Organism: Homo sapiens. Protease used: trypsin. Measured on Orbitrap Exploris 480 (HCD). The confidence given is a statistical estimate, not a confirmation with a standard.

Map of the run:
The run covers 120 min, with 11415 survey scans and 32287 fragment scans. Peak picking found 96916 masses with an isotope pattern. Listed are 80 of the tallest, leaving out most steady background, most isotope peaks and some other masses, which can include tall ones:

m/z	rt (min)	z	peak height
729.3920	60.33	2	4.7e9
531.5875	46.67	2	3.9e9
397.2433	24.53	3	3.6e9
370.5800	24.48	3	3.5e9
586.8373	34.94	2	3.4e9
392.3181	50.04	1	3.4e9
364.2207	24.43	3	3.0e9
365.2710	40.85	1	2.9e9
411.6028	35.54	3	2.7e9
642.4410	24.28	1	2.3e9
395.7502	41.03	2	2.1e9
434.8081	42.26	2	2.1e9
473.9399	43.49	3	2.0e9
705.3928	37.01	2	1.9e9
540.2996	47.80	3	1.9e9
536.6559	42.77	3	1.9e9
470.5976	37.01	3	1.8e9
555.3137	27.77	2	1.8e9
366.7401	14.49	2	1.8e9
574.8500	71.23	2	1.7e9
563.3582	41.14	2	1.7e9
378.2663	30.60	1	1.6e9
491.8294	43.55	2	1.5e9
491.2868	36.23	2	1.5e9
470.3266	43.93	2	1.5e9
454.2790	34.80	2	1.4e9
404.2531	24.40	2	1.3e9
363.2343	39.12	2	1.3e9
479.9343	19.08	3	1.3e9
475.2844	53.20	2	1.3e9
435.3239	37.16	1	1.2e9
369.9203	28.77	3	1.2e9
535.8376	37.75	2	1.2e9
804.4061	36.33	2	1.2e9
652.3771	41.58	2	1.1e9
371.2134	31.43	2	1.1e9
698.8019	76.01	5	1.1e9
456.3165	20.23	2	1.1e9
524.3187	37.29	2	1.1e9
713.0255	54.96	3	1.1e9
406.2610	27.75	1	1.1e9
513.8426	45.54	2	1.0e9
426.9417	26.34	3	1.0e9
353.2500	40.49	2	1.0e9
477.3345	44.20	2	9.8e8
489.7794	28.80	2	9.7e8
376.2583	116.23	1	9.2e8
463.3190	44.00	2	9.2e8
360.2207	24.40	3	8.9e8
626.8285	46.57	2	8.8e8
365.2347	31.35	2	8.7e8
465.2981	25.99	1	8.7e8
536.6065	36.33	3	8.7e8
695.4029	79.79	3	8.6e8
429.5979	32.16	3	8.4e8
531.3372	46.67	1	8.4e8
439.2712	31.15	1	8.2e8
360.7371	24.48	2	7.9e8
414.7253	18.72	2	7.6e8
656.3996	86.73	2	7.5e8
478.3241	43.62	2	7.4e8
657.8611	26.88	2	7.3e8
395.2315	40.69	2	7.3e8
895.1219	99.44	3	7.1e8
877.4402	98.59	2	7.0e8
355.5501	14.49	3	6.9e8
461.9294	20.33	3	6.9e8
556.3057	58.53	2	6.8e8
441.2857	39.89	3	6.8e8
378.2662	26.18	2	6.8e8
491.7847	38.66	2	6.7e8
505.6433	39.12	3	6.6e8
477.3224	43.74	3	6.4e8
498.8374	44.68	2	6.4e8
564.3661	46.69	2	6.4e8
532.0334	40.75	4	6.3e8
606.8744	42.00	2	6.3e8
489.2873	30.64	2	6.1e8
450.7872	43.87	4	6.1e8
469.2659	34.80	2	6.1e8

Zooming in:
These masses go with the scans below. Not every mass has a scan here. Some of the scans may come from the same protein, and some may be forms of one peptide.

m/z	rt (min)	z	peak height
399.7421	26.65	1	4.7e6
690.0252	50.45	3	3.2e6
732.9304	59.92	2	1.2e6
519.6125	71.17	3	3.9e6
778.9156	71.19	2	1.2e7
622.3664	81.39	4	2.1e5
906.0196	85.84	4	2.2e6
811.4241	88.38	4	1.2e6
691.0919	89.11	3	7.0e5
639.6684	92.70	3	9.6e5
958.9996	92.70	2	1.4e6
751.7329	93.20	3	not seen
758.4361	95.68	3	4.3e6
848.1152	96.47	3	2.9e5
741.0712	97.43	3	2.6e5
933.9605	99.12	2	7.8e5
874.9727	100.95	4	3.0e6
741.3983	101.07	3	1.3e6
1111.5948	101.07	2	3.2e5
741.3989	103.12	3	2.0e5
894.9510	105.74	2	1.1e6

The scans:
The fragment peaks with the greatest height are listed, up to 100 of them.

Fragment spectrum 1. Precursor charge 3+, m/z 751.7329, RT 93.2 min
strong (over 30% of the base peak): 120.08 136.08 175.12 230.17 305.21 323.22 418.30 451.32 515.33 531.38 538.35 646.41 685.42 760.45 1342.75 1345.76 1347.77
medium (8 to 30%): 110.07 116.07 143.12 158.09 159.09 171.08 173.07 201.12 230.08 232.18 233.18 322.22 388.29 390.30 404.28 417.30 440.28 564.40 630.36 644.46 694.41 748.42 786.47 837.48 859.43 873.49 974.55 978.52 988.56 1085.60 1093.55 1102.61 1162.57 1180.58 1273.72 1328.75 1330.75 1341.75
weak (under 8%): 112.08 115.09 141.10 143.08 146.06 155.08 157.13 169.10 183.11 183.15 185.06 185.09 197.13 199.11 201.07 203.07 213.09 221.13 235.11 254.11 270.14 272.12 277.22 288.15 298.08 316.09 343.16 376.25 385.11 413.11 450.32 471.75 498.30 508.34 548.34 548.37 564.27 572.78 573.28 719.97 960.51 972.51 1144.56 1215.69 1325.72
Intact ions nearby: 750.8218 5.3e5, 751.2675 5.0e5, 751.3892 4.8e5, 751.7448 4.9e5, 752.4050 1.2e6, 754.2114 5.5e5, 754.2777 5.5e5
Interpreted peaks: y2 at 538.35 | F immonium at 120.08 | y1 at 451.32 | b1 at 418.30 | b4 at 760.45 | b2 at 531.38 | b3 at 646.41 | intact tag at 305.21 | y3 at 685.42 | b7 at 1180.58 | b7-H2O at 1162.57 | b5 at 978.52 | y4 at 786.47 | y5 at 873.49 | y6 at 974.55 | b6 at 1093.55 | int. VT at 201.12 | a1 at 390.30 | W immonium at 159.09 | int. DN at 230.08 | int. SVT-H2O at 270.14 | b5-H2O at 960.51 | int. DS at 203.07 | int. FS at 235.11 | int. DS-H2O at 185.06 | int. LDN at 343.16 | int. SVT at 288.15 | int. VT-H2O at 183.11
Match: (+304.21)-LLDNW(+31.99)DSVTSTFSK(+304.21) (0.90)

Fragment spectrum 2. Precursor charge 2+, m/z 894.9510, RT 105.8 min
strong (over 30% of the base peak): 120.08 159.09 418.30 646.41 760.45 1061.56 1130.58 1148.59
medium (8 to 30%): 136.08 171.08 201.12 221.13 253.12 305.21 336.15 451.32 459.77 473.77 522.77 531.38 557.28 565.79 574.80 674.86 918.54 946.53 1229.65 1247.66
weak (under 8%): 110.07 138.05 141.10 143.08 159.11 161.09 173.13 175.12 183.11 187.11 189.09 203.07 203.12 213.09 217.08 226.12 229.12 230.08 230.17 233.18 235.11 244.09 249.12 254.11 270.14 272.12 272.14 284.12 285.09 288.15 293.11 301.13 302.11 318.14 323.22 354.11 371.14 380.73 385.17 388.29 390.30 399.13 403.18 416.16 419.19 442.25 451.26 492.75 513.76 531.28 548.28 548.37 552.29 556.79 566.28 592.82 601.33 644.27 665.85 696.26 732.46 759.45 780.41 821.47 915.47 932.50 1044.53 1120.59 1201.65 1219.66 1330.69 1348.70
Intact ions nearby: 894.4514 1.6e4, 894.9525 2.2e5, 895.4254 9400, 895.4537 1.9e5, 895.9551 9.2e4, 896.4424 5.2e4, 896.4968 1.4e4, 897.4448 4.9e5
Compared with scan 1, the neutral mass is about 464.29 Da lighter. The peaks in common include scan 1's b1, b2, b3 and b4.
Interpreted peaks: b4 at 760.45 | F immonium at 120.08 | W immonium at 159.09 | b7-H2O at 1130.58 | b6 at 1061.56 | b3 at 646.41 | b7 at 1148.59 | b1 at 418.30 | b2 at 531.38 | b5 at 946.53 | int. TF-CO at 221.13 | y2 at 253.12 | int. VT at 201.12 | intact tag at 305.21 | int. TS-H2O at 171.08 | b8-H2O at 1229.65 | a5 at 918.54 | b8 at 1247.66 | y3-H2O at 336.15 | int. TF at 249.12 | int. SVT at 288.15 | int. WD at 302.11 | int. SV-CO at 159.11 | int. SVT-H2O at 270.14 | int. SV at 187.11 | a1 at 390.30 | a8 at 1219.66 | a7 at 1120.59 | y2-H2O at 235.11 | int. DS at 203.07 | int. TS-CO at 161.09 | int. TS at 189.09 | int. DN at 230.08 | a4 at 732.46 | int. DSVT at 403.18 | b9-H2O at 1330.69 | int. VT-H2O at 183.11 | b9 at 1348.70 | int. LD at 229.12 | b6-NH3 at 1044.53 | int. NW at 301.13 | int. DNW at 416.16 | int. VT-CO at 173.13
Match: (+304.21)-LLDNWDSVTSTFS (0.99)

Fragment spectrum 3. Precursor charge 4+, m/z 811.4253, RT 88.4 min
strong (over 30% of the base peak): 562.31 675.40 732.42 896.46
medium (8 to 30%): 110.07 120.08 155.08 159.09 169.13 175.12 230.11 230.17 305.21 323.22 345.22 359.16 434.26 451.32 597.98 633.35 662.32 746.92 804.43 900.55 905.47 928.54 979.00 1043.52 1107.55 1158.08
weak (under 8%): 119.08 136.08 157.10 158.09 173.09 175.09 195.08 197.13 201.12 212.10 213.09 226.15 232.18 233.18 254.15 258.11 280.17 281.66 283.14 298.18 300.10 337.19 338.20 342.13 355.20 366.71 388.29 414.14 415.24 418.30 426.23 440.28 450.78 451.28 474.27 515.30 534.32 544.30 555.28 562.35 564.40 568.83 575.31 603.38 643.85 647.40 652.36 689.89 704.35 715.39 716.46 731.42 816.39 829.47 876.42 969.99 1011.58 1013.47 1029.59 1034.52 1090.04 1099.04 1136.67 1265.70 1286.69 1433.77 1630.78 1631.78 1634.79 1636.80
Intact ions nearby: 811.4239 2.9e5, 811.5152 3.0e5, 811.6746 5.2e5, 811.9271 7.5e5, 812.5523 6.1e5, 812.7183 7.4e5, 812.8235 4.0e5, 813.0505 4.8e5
Interpreted peaks: b4 at 732.42 | y12-H2O^2 at 896.46 | b2 at 562.31 | b3 at 675.40 | int. PV-CO at 169.13 | F immonium at 120.08 | b6 at 928.54 | y10^2 at 746.92 | y13^2 at 979.00 | int. TQ at 230.11 | b1 at 434.26 | y1 at 175.12 | y14^2 at 1043.52 | W immonium at 159.09 | y16^2 at 1158.08 | y11^2 at 804.43 | intact tag at 305.21 | y3 at 345.22 | y12^2 at 905.47 | int. TQE at 359.16 | a6 at 900.55 | y15^2 at 1107.55 | y8^2 at 633.35 | int. GP at 155.08 | y5 at 575.31 | a3 at 647.40 | y7^2 at 568.83 | b7 at 1029.59 | int. QE at 258.11 | int. PVT-H2O at 280.17 | int. PV at 197.13 | y15-NH3^2 at 1099.04 | y6 at 704.35 | y14-H2O^2 at 1034.52 | y13-H2O^2 at 969.99 | y9^2 at 689.89 | int. PVT at 298.18 | b9 at 1286.69 | a2 at 534.32 | y4 at 474.27 | int. TQ-H2O at 212.10 | int. GPV at 254.15 | int. VT at 201.12 | y8 at 1265.70 | b5 at 829.47 | int. PVTQ at 426.23 | y1-NH3 at 158.09 | b2-H2O at 544.30 | b7-H2O at 1011.58 | b4-NH3 at 715.39 | int. EK(+304.21) at 562.35 | b10 at 1433.77 | int. GPVT at 355.20 | int. PVTQE at 555.28
Match: (+304.21)-EQLGPVTQEFW(+15.99)DNLEK(+304.21)ETEGLR (0.90)

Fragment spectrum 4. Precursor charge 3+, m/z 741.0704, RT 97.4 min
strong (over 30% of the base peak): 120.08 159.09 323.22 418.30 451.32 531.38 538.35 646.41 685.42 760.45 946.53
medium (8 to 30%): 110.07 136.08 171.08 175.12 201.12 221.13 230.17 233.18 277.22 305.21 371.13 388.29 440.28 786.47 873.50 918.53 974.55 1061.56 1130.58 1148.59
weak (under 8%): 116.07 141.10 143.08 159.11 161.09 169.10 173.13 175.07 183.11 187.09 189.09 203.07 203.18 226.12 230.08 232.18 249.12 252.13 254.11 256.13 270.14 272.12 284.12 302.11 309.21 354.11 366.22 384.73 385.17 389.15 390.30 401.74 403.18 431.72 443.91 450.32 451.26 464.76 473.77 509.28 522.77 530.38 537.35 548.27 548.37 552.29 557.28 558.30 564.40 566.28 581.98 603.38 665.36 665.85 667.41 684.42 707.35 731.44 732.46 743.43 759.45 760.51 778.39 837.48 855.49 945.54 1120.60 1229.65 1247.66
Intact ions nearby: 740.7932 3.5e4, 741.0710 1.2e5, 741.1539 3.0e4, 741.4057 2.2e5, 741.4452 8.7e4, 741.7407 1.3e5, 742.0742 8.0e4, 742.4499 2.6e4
Against scan 1, the neutral mass is about 31.99 Da lighter. The peaks in common include that scan's b3, b4, y1, y2, y3, y4, y5 and y6. Moved by the same mass: scan 1's b5 to 946.53, b6 to 1061.56, b7 to 1148.59.
Interpreted peaks: b4 at 760.45 | y2 at 538.35 | W immonium at 159.09 | F immonium at 120.08 | y1 at 451.32 | b2 at 531.38 | b1 at 418.30 | y3 at 685.42 | b3 at 646.41 | b5 at 946.53 | y5 at 873.50 | b7-H2O at 1130.58 | y4 at 786.47 | y6 at 974.55 | intact tag at 305.21 | b7 at 1148.59 | b6 at 1061.56 | int. VT at 201.12 | int. WDS-H2O at 371.13 | a5 at 918.53 | int. TF-CO at 221.13 | int. TS-H2O at 171.08 | a1 at 390.30 | y4-H2O^2 at 384.73 | int. DS at 203.07 | int. VT-CO at 173.13 | b8 at 1247.66 | a4 at 732.46 | int. DS-CO at 175.07 | int. TS at 189.09 | int. DSVT at 403.18 | int. VT-H2O at 183.11 | int. TS-CO at 161.09 | int. DN at 230.08 | int. TF at 249.12 | int. WD at 302.11 | y5-H2O at 855.49 | b4-NH3 at 743.43 | b8-H2O at 1229.65 | y3-H2O at 667.41 | int. WDS at 389.15 | a7 at 1120.60
Match: (+304.21)-LLDNWDSVTSTFSK(+304.21) (0.99)

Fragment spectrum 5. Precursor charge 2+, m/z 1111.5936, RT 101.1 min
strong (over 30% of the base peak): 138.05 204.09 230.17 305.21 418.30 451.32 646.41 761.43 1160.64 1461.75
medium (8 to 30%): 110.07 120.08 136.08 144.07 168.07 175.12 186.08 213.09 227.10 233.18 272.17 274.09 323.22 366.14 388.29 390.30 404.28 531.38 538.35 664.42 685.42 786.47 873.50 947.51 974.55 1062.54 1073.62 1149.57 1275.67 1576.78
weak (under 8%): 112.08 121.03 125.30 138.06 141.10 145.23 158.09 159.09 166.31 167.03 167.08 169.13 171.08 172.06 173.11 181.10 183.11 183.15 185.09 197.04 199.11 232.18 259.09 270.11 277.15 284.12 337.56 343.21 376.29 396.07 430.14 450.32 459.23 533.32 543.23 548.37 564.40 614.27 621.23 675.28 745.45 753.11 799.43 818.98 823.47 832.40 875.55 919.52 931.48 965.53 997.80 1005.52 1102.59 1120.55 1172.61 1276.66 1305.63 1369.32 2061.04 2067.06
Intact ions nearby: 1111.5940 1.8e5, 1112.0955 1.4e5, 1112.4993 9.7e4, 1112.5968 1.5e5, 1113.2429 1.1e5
Relative to scan 4, this peptide measures about 0.98 Da heavier. The peaks in common include scan 4's b2, b3, y1, y2, y3, y4, y5 and y6. Moved by the same mass: that scan's b4 to 761.43, b5 to 947.51, b6 to 1062.54, b7 to 1149.57.
Interpreted peaks: b4 at 761.43 | y1 at 451.32 | b1 at 418.30 | b3 at 646.41 | y8 at 1160.64 | y10 at 1461.75 | intact tag at 305.21 | b6 at 1062.54 | y9 at 1275.67 | F immonium at 120.08 | y6 at 974.55 | y2 at 538.35 | y3 at 685.42 | b2 at 531.38 | y5 at 873.50 | a1 at 390.30 | b5 at 947.51 | y11 at 1576.78 | y4 at 786.47 | y7 at 1073.62 | b7 at 1149.57 | p-H2O^2 at 1102.59 | a5 at 919.52 | W immonium at 159.09
Match: (+304.21)-LLDN(+0.98)WDSVTSTFSK(+304.21) (0.99)

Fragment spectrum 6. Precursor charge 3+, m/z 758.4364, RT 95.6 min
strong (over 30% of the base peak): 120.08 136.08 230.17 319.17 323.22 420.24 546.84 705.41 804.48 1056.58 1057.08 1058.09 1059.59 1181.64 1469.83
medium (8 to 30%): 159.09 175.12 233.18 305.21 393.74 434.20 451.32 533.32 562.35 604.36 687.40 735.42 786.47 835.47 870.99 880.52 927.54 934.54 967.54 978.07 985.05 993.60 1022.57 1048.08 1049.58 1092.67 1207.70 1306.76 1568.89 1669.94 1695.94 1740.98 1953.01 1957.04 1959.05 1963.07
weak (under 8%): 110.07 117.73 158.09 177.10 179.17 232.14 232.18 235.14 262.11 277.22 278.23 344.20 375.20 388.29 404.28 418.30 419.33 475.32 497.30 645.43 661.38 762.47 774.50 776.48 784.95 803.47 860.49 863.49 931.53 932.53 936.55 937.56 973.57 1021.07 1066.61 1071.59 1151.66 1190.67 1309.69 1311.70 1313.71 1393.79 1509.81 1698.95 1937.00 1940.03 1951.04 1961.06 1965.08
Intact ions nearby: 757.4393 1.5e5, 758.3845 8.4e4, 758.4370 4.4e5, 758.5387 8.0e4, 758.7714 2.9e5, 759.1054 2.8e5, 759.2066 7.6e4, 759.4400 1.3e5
Interpreted peaks: no assignments
Match: no reliable match

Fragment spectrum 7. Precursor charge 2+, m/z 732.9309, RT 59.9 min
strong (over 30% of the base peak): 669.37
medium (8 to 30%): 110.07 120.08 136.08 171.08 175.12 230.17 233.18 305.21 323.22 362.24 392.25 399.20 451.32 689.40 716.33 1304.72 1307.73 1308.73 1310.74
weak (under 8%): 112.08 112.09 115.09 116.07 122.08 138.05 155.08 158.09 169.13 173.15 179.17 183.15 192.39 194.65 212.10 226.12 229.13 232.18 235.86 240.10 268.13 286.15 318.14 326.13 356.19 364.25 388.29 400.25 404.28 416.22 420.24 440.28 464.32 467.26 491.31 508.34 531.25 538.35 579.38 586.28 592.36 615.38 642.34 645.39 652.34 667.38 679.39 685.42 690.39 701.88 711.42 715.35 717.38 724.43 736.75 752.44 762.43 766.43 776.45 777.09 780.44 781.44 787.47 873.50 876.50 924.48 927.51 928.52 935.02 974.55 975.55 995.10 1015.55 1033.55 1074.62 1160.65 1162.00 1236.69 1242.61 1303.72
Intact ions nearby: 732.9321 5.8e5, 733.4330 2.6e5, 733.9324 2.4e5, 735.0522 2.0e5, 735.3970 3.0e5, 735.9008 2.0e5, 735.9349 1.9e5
Against scan 4, the neutral mass is about 756.34 Da lighter. Shared peaks include scan 4's y1, y2, y3, y5 and y6. Moved by the same mass: that scan's b7 to 392.25 (b1 here), b8 to 491.31 (b2 here).
Interpreted peaks: intact tag at 305.21 | y1 at 451.32 | F immonium at 120.08 | b1 at 392.25 | b2 at 491.31 | b3 at 592.36 | y3 at 685.42 | y2 at 538.35 | b6 isotope at 928.52 | y5 at 873.50 | b6 at 927.51 | b5 at 780.44 | y6 at 974.55 | b5-H2O at 762.43 | a5 at 752.44 | a1 at 364.25 | b4 at 679.39
Match: (+304.21)-SVTSTFSK(+304.21) (0.90)

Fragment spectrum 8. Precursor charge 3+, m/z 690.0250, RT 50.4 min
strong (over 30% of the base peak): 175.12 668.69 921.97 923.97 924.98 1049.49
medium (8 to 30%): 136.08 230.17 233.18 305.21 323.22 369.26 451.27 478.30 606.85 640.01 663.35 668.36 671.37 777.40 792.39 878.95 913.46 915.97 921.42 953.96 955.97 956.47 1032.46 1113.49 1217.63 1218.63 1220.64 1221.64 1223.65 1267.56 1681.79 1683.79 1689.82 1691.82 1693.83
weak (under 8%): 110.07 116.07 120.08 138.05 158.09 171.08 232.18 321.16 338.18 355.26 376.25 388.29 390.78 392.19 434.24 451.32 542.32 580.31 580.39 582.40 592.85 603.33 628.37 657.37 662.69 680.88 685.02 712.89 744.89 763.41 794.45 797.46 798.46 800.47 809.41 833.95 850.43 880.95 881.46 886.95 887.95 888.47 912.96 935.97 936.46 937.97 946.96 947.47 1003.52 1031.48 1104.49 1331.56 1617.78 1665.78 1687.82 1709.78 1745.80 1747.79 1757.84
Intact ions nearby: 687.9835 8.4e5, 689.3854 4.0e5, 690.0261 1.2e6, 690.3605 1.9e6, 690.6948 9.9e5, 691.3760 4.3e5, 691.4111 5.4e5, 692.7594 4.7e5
Interpreted peaks: p-CH4SO^3 at 668.69 | y1 at 175.12 | y8-CH4SO at 1049.49 | b2^2 at 478.30 | b1^2 at 369.26 | y9-CH4SO at 1267.56 | y5-CH4SO at 663.35 | Y immonium at 136.08 | y3 at 451.27 | intact tag at 305.21 | b4^2 at 606.85 | y6-CH4SO at 792.39 | b5^2 at 671.37 | y7-CH4SO at 921.42 | y8 at 1113.49 | y1-NH3 at 158.09 | y4 at 580.31 | y2-NH3 at 321.16 | b3^2 at 542.32 | b7^2 at 809.41 | y2 at 338.18 | b6^2 at 744.89 | y3-NH3 at 434.24 | y9 at 1331.56
Match: (+304.21)-K(+304.21)W(+31.99)QEEM(+15.99)ELYR (0.90)

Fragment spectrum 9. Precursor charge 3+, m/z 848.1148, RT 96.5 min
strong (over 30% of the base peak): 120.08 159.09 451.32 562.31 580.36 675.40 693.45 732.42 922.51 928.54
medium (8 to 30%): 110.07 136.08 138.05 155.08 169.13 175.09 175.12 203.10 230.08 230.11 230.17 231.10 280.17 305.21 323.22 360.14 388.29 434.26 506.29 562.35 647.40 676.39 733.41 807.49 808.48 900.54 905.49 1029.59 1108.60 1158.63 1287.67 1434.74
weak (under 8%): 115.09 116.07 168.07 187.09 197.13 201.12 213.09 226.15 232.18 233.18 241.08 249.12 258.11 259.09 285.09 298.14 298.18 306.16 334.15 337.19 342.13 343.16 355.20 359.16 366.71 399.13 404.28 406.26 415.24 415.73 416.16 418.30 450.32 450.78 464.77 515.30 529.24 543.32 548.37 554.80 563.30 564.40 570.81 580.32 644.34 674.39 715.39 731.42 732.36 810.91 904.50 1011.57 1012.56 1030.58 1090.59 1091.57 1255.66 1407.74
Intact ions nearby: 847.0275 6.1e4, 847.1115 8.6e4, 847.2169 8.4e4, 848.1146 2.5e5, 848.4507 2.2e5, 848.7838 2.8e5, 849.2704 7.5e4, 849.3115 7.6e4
Compared with scan 3, this peptide measures about 700.35 Da lighter. The peaks in common include that scan's b1, b2, b3, b4, b6 and b7.
Interpreted peaks: b4 at 732.42 | y1 at 451.32 | W immonium at 159.09 | y5 at 922.51 | y2 at 580.36 | b6 at 928.54 | b3 at 675.40 | F immonium at 120.08 | y3 at 693.45 | b2 at 562.31 | int. PV-CO at 169.13 | b9 at 1287.67 | y6 at 1108.60 | b1 at 434.26 | int. TQ(+0.98)E at 360.14 | int. PVT-H2O at 280.17 | int. TQ(+0.98) at 231.10 | y4 at 807.49 | intact tag at 305.21 | a6 at 900.54 | b10 at 1434.74 | y5-NH3 at 905.49 | int. DN at 230.08 | b8 at 1158.63 | b7 at 1029.59 | y2-H2O at 562.35 | a3 at 647.40 | int. GP at 155.08 | int. TQ(+0.98)-CO at 203.10 | int. FW-CO at 306.16 | b7-H2O at 1011.57 | int. WDN at 416.16 | int. PVT at 298.18 | y7 at 1255.66 | int. Q(+0.98)E at 259.09 | int. FW at 334.15 | y6-H2O at 1090.59 | a1 at 406.26 | int. PV at 197.13 | y6^2 at 554.80 | int. Q(+0.98)E-H2O at 241.08 | int. TQ(+0.98)-H2O at 213.09 | int. VT at 201.12 | y6-NH3 at 1091.57 | int. TQ(+0.98)E-H2O at 342.13 | int. DNL at 343.16 | b7-NH3 at 1012.56 | y5-H2O at 904.50 | b4-NH3 at 715.39 | int. WDNL at 529.24 | int. GPVT at 355.20
Match: (+304.21)-EQLGPVTQ(+0.98)EFWDNLEK(+304.21) (0.99)

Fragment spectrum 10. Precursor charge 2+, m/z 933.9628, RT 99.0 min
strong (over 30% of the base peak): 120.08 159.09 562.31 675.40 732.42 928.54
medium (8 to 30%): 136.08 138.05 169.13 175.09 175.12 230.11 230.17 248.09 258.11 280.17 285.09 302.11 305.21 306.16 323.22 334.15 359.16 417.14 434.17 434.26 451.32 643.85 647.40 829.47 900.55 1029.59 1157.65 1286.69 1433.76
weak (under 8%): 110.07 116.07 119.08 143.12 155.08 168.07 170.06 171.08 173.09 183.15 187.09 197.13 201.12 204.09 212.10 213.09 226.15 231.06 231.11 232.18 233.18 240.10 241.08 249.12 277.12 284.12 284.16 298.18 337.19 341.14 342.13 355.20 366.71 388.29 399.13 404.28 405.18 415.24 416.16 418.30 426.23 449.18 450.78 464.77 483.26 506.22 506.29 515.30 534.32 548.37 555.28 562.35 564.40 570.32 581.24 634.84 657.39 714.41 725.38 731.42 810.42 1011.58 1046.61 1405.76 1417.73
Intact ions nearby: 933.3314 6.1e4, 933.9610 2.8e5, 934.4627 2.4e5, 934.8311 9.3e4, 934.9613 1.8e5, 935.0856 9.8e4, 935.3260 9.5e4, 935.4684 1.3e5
Compared with scan 9, the neutral mass is about 675.41 Da lighter. Shared peaks include that scan's b1, b2, b3, b4, b6 and b7.
Interpreted peaks: b4 at 732.42 | b3 at 675.40 | b6 at 928.54 | W immonium at 159.09 | F immonium at 120.08 | b2 at 562.31 | a6 at 900.55 | int. TQ at 230.11 | b7 at 1029.59 | int. WD at 302.11 | b9 at 1286.69 | b1 at 434.26 | intact tag at 305.21 | int. TQE at 359.16 | int. PV-CO at 169.13 | y3-NH3 at 417.14 | int. FW at 334.15 | a3 at 647.40 | int. QE at 258.11 | b8 at 1157.65 | int. FW-CO at 306.16 | b10 at 1433.76 | y2 at 248.09 | y3 at 434.17 | b5 at 829.47 | int. PVT-H2O at 280.17 | int. PV at 197.13 | int. FWD at 449.18 | int. EF-CO at 249.12 | int. QEF at 405.18 | a2 at 534.32 | int. TQ-H2O at 212.10 | int. GPVT at 355.20 | a10 at 1405.76 | b7-H2O at 1011.58 | int. GP at 155.08 | int. TQEF at 506.22 | int. PVTQE at 555.28 | int. PVTQ at 426.23 | int. PVT at 298.18 | y3-H2O at 416.16 | y2-NH3 at 231.06 | y4 at 581.24 | int. EF at 277.12 | int. QE-H2O at 240.10 | int. TQE-H2O at 341.14 | int. VT at 201.12 | b3-H2O at 657.39 | b4-H2O at 714.41
Match: (+304.21)-EQLGPVTQEFWDN (0.99)

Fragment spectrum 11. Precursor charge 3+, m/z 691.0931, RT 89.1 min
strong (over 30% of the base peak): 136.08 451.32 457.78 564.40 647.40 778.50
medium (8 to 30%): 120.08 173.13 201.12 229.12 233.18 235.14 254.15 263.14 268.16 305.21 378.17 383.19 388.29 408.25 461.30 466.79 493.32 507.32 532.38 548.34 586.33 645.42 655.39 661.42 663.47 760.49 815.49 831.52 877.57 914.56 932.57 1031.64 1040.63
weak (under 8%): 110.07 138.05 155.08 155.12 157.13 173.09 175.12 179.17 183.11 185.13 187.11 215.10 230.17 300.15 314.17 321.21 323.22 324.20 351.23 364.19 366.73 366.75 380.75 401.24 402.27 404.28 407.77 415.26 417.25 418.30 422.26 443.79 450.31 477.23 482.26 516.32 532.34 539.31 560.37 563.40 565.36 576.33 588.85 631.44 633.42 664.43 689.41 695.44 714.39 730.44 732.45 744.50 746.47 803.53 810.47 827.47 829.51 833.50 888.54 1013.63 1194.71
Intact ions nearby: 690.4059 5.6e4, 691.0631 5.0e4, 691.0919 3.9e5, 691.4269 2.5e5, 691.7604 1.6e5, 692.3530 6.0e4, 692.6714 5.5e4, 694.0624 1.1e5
Interpreted peaks: y1 at 451.32 | y2 at 564.40 | y4 at 778.50 | b3 at 647.40 | b6-H2O^2 at 457.78 | Y immonium at 136.08 | y3 at 663.47 | y5 at 877.57 | int. K(+304.21)D at 548.34 | y6 at 1040.63 | b5 at 831.52 | intact tag at 305.21 | int. VY-CO at 235.14 | int. TV at 201.12 | int. YVD at 378.17 | b4 at 760.49 | b2 at 532.38 | int. VY at 263.14 | b6 at 932.57 | b6-H2O at 914.56 | b7-H2O^2 at 507.32 | int. DL at 229.12 | b6^2 at 466.79 | int. TV-CO at 173.13 | b7 at 1031.64 | int. K(+304.21)DL at 661.42 | int. K(+304.21)DLA at 732.45 | b3^2 at 324.20 | b7-H2O at 1013.63 | int. DLA at 300.15 | int. TV-H2O at 183.11 | int. VD-CO at 187.11 | b8-H2O^2 at 588.85 | int. LA at 185.13 | int. VYVD at 477.23 | int. AT-H2O at 155.08 | int. AT at 173.09 | a5 at 803.53 | b4^2 at 380.75 | int. TVY at 364.19 | b7^2 at 516.32 | int. VD at 215.10 | int. VDV at 314.17 | b8 at 1194.71 | int. LA-CO at 157.13
Match: VK(+304.21)DLATVYVDVLK(+304.21) (0.99)

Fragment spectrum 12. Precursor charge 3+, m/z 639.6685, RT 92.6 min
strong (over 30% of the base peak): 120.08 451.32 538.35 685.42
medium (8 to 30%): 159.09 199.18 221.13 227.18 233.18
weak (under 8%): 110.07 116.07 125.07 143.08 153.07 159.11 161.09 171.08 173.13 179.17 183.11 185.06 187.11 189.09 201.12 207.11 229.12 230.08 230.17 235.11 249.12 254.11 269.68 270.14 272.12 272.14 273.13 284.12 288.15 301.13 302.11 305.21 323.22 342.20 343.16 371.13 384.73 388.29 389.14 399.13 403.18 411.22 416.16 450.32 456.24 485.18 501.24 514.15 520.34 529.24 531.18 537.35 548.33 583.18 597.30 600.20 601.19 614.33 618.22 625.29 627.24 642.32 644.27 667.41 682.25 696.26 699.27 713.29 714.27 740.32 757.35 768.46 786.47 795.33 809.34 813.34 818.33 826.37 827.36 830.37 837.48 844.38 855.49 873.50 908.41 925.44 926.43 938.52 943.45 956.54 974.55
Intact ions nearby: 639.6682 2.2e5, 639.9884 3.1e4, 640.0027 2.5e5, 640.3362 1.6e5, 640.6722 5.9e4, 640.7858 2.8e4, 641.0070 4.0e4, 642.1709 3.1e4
Compared with scan 4, this peptide measures about 304.21 Da lighter. Recurring here: that scan's y1, y2, y3, y4, y5 and y6. Shifted by that mass: that scan's b2 to 227.18, b3 to 342.20, b4 to 456.24, b5 to 642.32, b6 to 757.35.
Interpreted peaks: F immonium at 120.08 | y2 at 538.35 | y1 at 451.32 | y3 at 685.42 | a2 at 199.18 | W immonium at 159.09 | int. TF-CO at 221.13 | b2 at 227.18 | y4 at 786.47 | int. TS-H2O at 171.08 | intact tag at 305.21 | y5 at 873.50 | int. DN at 230.08 | b7 at 844.38 | b7-H2O at 826.37 | int. DNW at 416.16 | b7-NH3 at 827.36 | int. FS-CO at 207.11 | int. NW at 301.13 | b6 at 757.35 | int. TS-CO at 161.09 | int. DNWD at 531.18 | b3 at 342.20 | int. WDS-H2O at 371.13 | b8-NH3 at 926.43 | int. TS at 189.09 | y2-H2O at 520.34 | int. SV-CO at 159.11 | b8 at 943.45 | a5 at 614.33 | b4 at 456.24 | y4-H2O at 768.46 | int. LDN at 343.16 | b5 at 642.32 | y6 at 974.55 | int. VT at 201.12 | b6-NH3 at 740.32 | int. DSVT at 403.18 | y3-H2O at 667.41 | y4-H2O^2 at 384.73 | int. VT-H2O at 183.11 | int. WDS at 389.14 | b5-NH3 at 625.29 | int. SVT at 288.15 | int. WD at 302.11 | int. LDNW at 529.24 | int. NW-CO at 273.13 | b8-H2O at 925.44 | int. TF at 249.12 | int. FS at 235.11 | int. LD at 229.12 | int. SV at 187.11 | y6-H2O at 956.54 | int. SVT-H2O at 270.14 | y5-H2O at 855.49 | y2^2 at 269.68 | int. VT-CO at 173.13
Match: LLDNWDSVTSTFSK(+304.21) (0.99)

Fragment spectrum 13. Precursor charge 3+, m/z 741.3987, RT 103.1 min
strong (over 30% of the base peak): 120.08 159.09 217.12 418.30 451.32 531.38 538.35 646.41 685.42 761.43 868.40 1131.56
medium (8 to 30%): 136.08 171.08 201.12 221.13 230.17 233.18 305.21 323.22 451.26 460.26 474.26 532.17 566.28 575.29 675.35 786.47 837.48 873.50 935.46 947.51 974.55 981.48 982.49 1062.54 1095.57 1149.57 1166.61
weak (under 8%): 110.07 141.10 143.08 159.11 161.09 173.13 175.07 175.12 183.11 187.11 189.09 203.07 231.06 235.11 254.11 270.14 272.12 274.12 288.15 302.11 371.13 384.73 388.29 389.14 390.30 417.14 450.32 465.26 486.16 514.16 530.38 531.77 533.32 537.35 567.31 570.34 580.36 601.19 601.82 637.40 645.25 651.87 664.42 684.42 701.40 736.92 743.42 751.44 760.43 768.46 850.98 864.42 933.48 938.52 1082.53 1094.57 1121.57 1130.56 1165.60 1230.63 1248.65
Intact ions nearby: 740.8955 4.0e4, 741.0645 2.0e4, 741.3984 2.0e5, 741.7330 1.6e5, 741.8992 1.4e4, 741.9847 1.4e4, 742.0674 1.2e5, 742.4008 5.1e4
Same neutral mass as scan 5, in a different charge state, but 2 min later. Recurring here: that scan's b6, b7, y1, y2, y3, y4, y5 and y6.
Interpreted peaks: y2 at 538.35 | b2 at 531.38 | b4 at 761.43 | F immonium at 120.08 | y1 at 451.32 | y3 at 685.42 | b1 at 418.30 | b7-H2O at 1131.56 | W immonium at 159.09 | b3 at 646.41 | b7 at 1149.57 | b6 at 1062.54 | b5 at 947.51 | y5 at 873.50 | y6 at 974.55 | y4 at 786.47 | intact tag at 305.21 | int. DN(+0.98)WD at 532.17 | int. TS-H2O at 171.08 | int. VT at 201.12 | b8 at 1248.65 | int. SV-CO at 159.11 | int. DN(+0.98)W at 417.14 | int. WDS at 389.14 | b8-H2O at 1230.63 | int. DS at 203.07 | int. SVT at 288.15 | b4-H2O at 743.42 | int. N(+0.98)W at 302.11 | int. VT-CO at 173.13 | int. FS at 235.11 | int. SV at 187.11 | y4-H2O^2 at 384.73 | a1 at 390.30 | int. N(+0.98)W-CO at 274.12 | int. SVT-H2O at 270.14 | a7 at 1121.57 | int. TS-CO at 161.09 | int. TS at 189.09 | int. DN(+0.98) at 231.06 | int. WDS-H2O at 371.13 | y4-H2O at 768.46 | int. DS-CO at 175.07 | int. VT-H2O at 183.11
Match: (+304.21)-LLDN(+0.98)WDSVTSTFSK(+304.21) (0.99)

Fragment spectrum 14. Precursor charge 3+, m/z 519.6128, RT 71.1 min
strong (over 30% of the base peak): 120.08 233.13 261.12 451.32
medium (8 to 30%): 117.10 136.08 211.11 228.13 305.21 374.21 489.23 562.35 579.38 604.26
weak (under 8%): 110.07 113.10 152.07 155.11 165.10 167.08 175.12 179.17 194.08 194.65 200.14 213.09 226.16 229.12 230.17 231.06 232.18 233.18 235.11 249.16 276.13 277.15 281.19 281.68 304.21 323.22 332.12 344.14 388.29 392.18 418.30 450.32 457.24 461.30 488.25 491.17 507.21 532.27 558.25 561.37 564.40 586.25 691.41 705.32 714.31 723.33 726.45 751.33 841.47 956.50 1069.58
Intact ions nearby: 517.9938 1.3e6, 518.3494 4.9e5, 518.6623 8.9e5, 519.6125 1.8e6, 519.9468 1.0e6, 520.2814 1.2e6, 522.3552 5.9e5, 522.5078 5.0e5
Interpreted peaks: F immonium at 120.08 | y1 at 451.32 | int. PY-CO at 233.13 | int. PY at 261.12 | int. PYLDD at 604.26 | b2 at 228.13 | y2-NH3 at 562.35 | y2 at 579.38 | intact tag at 305.21 | Y immonium at 136.08 | int. PYLD at 489.23 | b2-NH3 at 211.11 | int. PYL at 374.21 | int. YL-CO at 249.16 | y3 at 726.45 | y2-NH3^2 at 281.68 | int. LDD at 344.14 | y4 at 841.47 | y5 at 956.50 | int. YLD at 392.18 | int. YLDD at 507.21 | y1^2 at 226.16 | int. DD at 231.06 | int. YL at 277.15 | y6 at 1069.58 | y2-H2O at 561.37 | int. FQ at 276.13 | b4 at 488.25 | a2 at 200.14 | int. LD at 229.12 | int. PYLDDF at 751.33
Match: VQPYLDDFQK(+304.21) (0.99)

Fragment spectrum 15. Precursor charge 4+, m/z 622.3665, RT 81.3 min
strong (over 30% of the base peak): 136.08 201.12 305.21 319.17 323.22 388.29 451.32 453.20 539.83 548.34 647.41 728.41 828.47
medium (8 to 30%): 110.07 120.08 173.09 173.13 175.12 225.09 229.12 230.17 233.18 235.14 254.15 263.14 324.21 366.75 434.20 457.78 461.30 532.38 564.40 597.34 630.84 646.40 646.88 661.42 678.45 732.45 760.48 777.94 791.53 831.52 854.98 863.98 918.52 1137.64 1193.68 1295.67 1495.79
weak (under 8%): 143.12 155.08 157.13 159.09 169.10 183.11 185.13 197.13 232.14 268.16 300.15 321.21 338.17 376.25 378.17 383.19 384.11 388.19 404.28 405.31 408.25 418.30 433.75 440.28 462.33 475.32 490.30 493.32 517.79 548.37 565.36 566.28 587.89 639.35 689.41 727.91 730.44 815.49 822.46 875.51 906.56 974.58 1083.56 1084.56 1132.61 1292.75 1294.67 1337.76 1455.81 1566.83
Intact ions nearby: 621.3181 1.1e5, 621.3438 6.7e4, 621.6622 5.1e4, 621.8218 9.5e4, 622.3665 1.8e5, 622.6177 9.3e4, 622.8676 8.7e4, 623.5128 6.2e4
Relative to scan 11, this peptide measures about 415.18 Da heavier. The peaks in common include scan 11's b2, b3, b3^2, b4 and b5. Moved by the same mass: that scan's y4 to 1193.68 (y8 here), y5 to 1292.75 (y9 here), y6 to 1455.81 (y10 here).
Interpreted peaks: b3 at 647.41 | y10^2 at 728.41 | y3 at 319.17 | intact tag at 305.21 | y12^2 at 828.47 | int. K(+304.21)D at 548.34 | int. TV at 201.12 | Y immonium at 136.08 | y7^2 at 539.83 | y9^2 at 646.88 | y4 at 434.20 | y11^2 at 777.94 | int. TV-CO at 173.13 | y1 at 175.12 | y8^2 at 597.34 | b3^2 at 324.21 | y13^2 at 863.98 | b2 at 532.38 | int. K(+304.21)DL at 661.42 | int. DL at 229.12 | b4 at 760.48 | int. VY-CO at 235.14 | y13-H2O^2 at 854.98 | int. VY at 263.14 | int. AT at 173.09 | int. K(+304.21)DLA at 732.45 | b6-H2O^2 at 457.78 | y8 at 1193.68 | b5 at 831.52 | y5^2 at 433.75 | y10 at 1455.81 | int. YVD at 378.17 | int. TV-H2O at 183.11 | y6^2 at 490.30 | int. DLA at 300.15 | int. LA at 185.13 | y2 at 232.14 | int. AT-H2O at 155.08 | y9 at 1292.75 | int. LA-CO at 157.13
Match: VK(+304.21)DLATVYVDVLK(+304.21)DSGR (0.99)

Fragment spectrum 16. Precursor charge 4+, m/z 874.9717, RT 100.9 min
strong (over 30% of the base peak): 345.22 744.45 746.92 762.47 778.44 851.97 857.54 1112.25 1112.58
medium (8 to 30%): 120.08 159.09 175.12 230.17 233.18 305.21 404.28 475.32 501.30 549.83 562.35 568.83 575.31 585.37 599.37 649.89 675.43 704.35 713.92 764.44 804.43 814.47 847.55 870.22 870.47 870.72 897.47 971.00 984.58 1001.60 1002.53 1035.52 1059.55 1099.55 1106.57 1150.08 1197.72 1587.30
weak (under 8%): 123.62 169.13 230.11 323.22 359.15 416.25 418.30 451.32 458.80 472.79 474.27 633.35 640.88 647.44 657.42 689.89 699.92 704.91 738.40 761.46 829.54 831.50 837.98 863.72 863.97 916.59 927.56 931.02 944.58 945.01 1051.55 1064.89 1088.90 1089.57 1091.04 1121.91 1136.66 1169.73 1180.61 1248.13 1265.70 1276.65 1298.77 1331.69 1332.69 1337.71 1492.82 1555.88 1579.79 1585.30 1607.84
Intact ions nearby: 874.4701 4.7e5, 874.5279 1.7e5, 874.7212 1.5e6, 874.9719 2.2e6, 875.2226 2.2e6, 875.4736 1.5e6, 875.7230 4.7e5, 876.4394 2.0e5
Interpreted peaks: b11^2 at 778.44 | y10^2 at 746.92 | b12^2 at 851.97 | y3 at 345.22 | b14^2 at 1002.53 | y1 at 175.12 | b10^2 at 713.92 | int. LEK(+304.21) at 675.43 | b8^2 at 599.37 | p-NH3^4 at 870.47 | p-NH3^4 isotope at 870.72 | y13^2 at 971.00 | y12^2 at 897.47 | W immonium at 159.09 | y5 at 575.31 | F immonium at 120.08 | b9^2 at 649.89 | y16^2 at 1150.08 | int. EK(+304.21) at 562.35 | y11^2 at 804.43 | y14^2 at 1035.52 | b6^2 at 501.30 | y6 at 704.35 | b15^2 at 1059.55 | b6 at 1001.60 | p-H2O^4 at 870.22 | b7^2 at 549.83 | y7^2 at 568.83 | b6-NH3 at 984.58 | b8 at 1197.72 | intact tag at 305.21 | b4-NH3 at 814.47 | y15^2 at 1099.55 | y8 at 1265.70 | b13^2 at 945.01 | y11 at 1607.84 | a8 at 1169.73 | b5-NH3 at 927.56 | int. TQ at 230.11 | int. LEK(+304.21)-H2O at 657.42 | b17^2 at 1180.61 | y9^2 at 689.89 | b9 at 1298.77 | y19^2 at 1276.65 | y7 at 1136.66 | y8^2 at 633.35 | a5 at 916.59 | y4 at 474.27 | b5 at 944.58 | b11 at 1555.88 | b10-H2O^2 at 704.91 | b1 at 418.30 | b9-H2O^2 at 640.88 | y10 at 1492.82 | int. TQE at 359.15 | y15-NH3^2 at 1091.04 | y10-NH3^2 at 738.40 | b4^2 at 416.25 | b4 at 831.50 | y18^2 at 1248.13 | b5^2 at 472.79
Match: (+304.21)-LREQLGPVTQEFWDNLEK(+304.21)ETEGLR picked at isotope +1 (0.99)

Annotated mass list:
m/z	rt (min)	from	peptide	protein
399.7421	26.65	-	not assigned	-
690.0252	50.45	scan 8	(+304.21)-K(+304.21)W(+31.99)QEEM(+15.99)ELYR	APOA1
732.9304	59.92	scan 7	(+304.21)-SVTSTFSK(+304.21)	APOA1
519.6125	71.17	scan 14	VQPYLDDFQK(+304.21)	APOA1
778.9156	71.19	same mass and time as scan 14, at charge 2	VQPYLDDFQK(+304.21)	APOA1
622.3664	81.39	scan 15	VK(+304.21)DLATVYVDVLK(+304.21)DSGR	APOA1
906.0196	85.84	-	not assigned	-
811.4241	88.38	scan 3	(+304.21)-EQLGPVTQEFW(+15.99)DNLEK(+304.21)ETEGLR	APOA1
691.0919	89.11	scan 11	VK(+304.21)DLATVYVDVLK(+304.21)	APOA1
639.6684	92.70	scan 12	LLDNWDSVTSTFSK(+304.21)	APOA1
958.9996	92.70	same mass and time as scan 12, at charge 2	LLDNWDSVTSTFSK(+304.21)	APOA1
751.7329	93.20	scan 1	(+304.21)-LLDNW(+31.99)DSVTSTFSK(+304.21)	APOA1
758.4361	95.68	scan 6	not assigned	-
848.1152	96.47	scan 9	(+304.21)-EQLGPVTQ(+0.98)EFWDNLEK(+304.21)	APOA1
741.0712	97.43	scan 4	(+304.21)-LLDNWDSVTSTFSK(+304.21)	APOA1
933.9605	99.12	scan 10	(+304.21)-EQLGPVTQEFWDN	APOA1
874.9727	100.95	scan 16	(+304.21)-LREQLGPVTQEFWDNLEK(+304.21)ETEGLR picked at isotope +1	APOA1
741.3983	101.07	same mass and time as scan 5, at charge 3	(+304.21)-LLDN(+0.98)WDSVTSTFSK(+304.21)	APOA1
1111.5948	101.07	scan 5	(+304.21)-LLDN(+0.98)WDSVTSTFSK(+304.21)	APOA1
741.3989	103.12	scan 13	(+304.21)-LLDN(+0.98)WDSVTSTFSK(+304.21)	APOA1
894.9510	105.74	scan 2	(+304.21)-LLDNWDSVTSTFS	APOA1

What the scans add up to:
- Scans 1, 2, 3, 4, 5, 7, 8, 9, 10, 11, 12, 13, 14, 15 and 16: 11 peptides of Apolipoprotein A-I (APOA1, P02647). These scans cover residues 35-51, 70-107 and 121-140 of its 267 residues.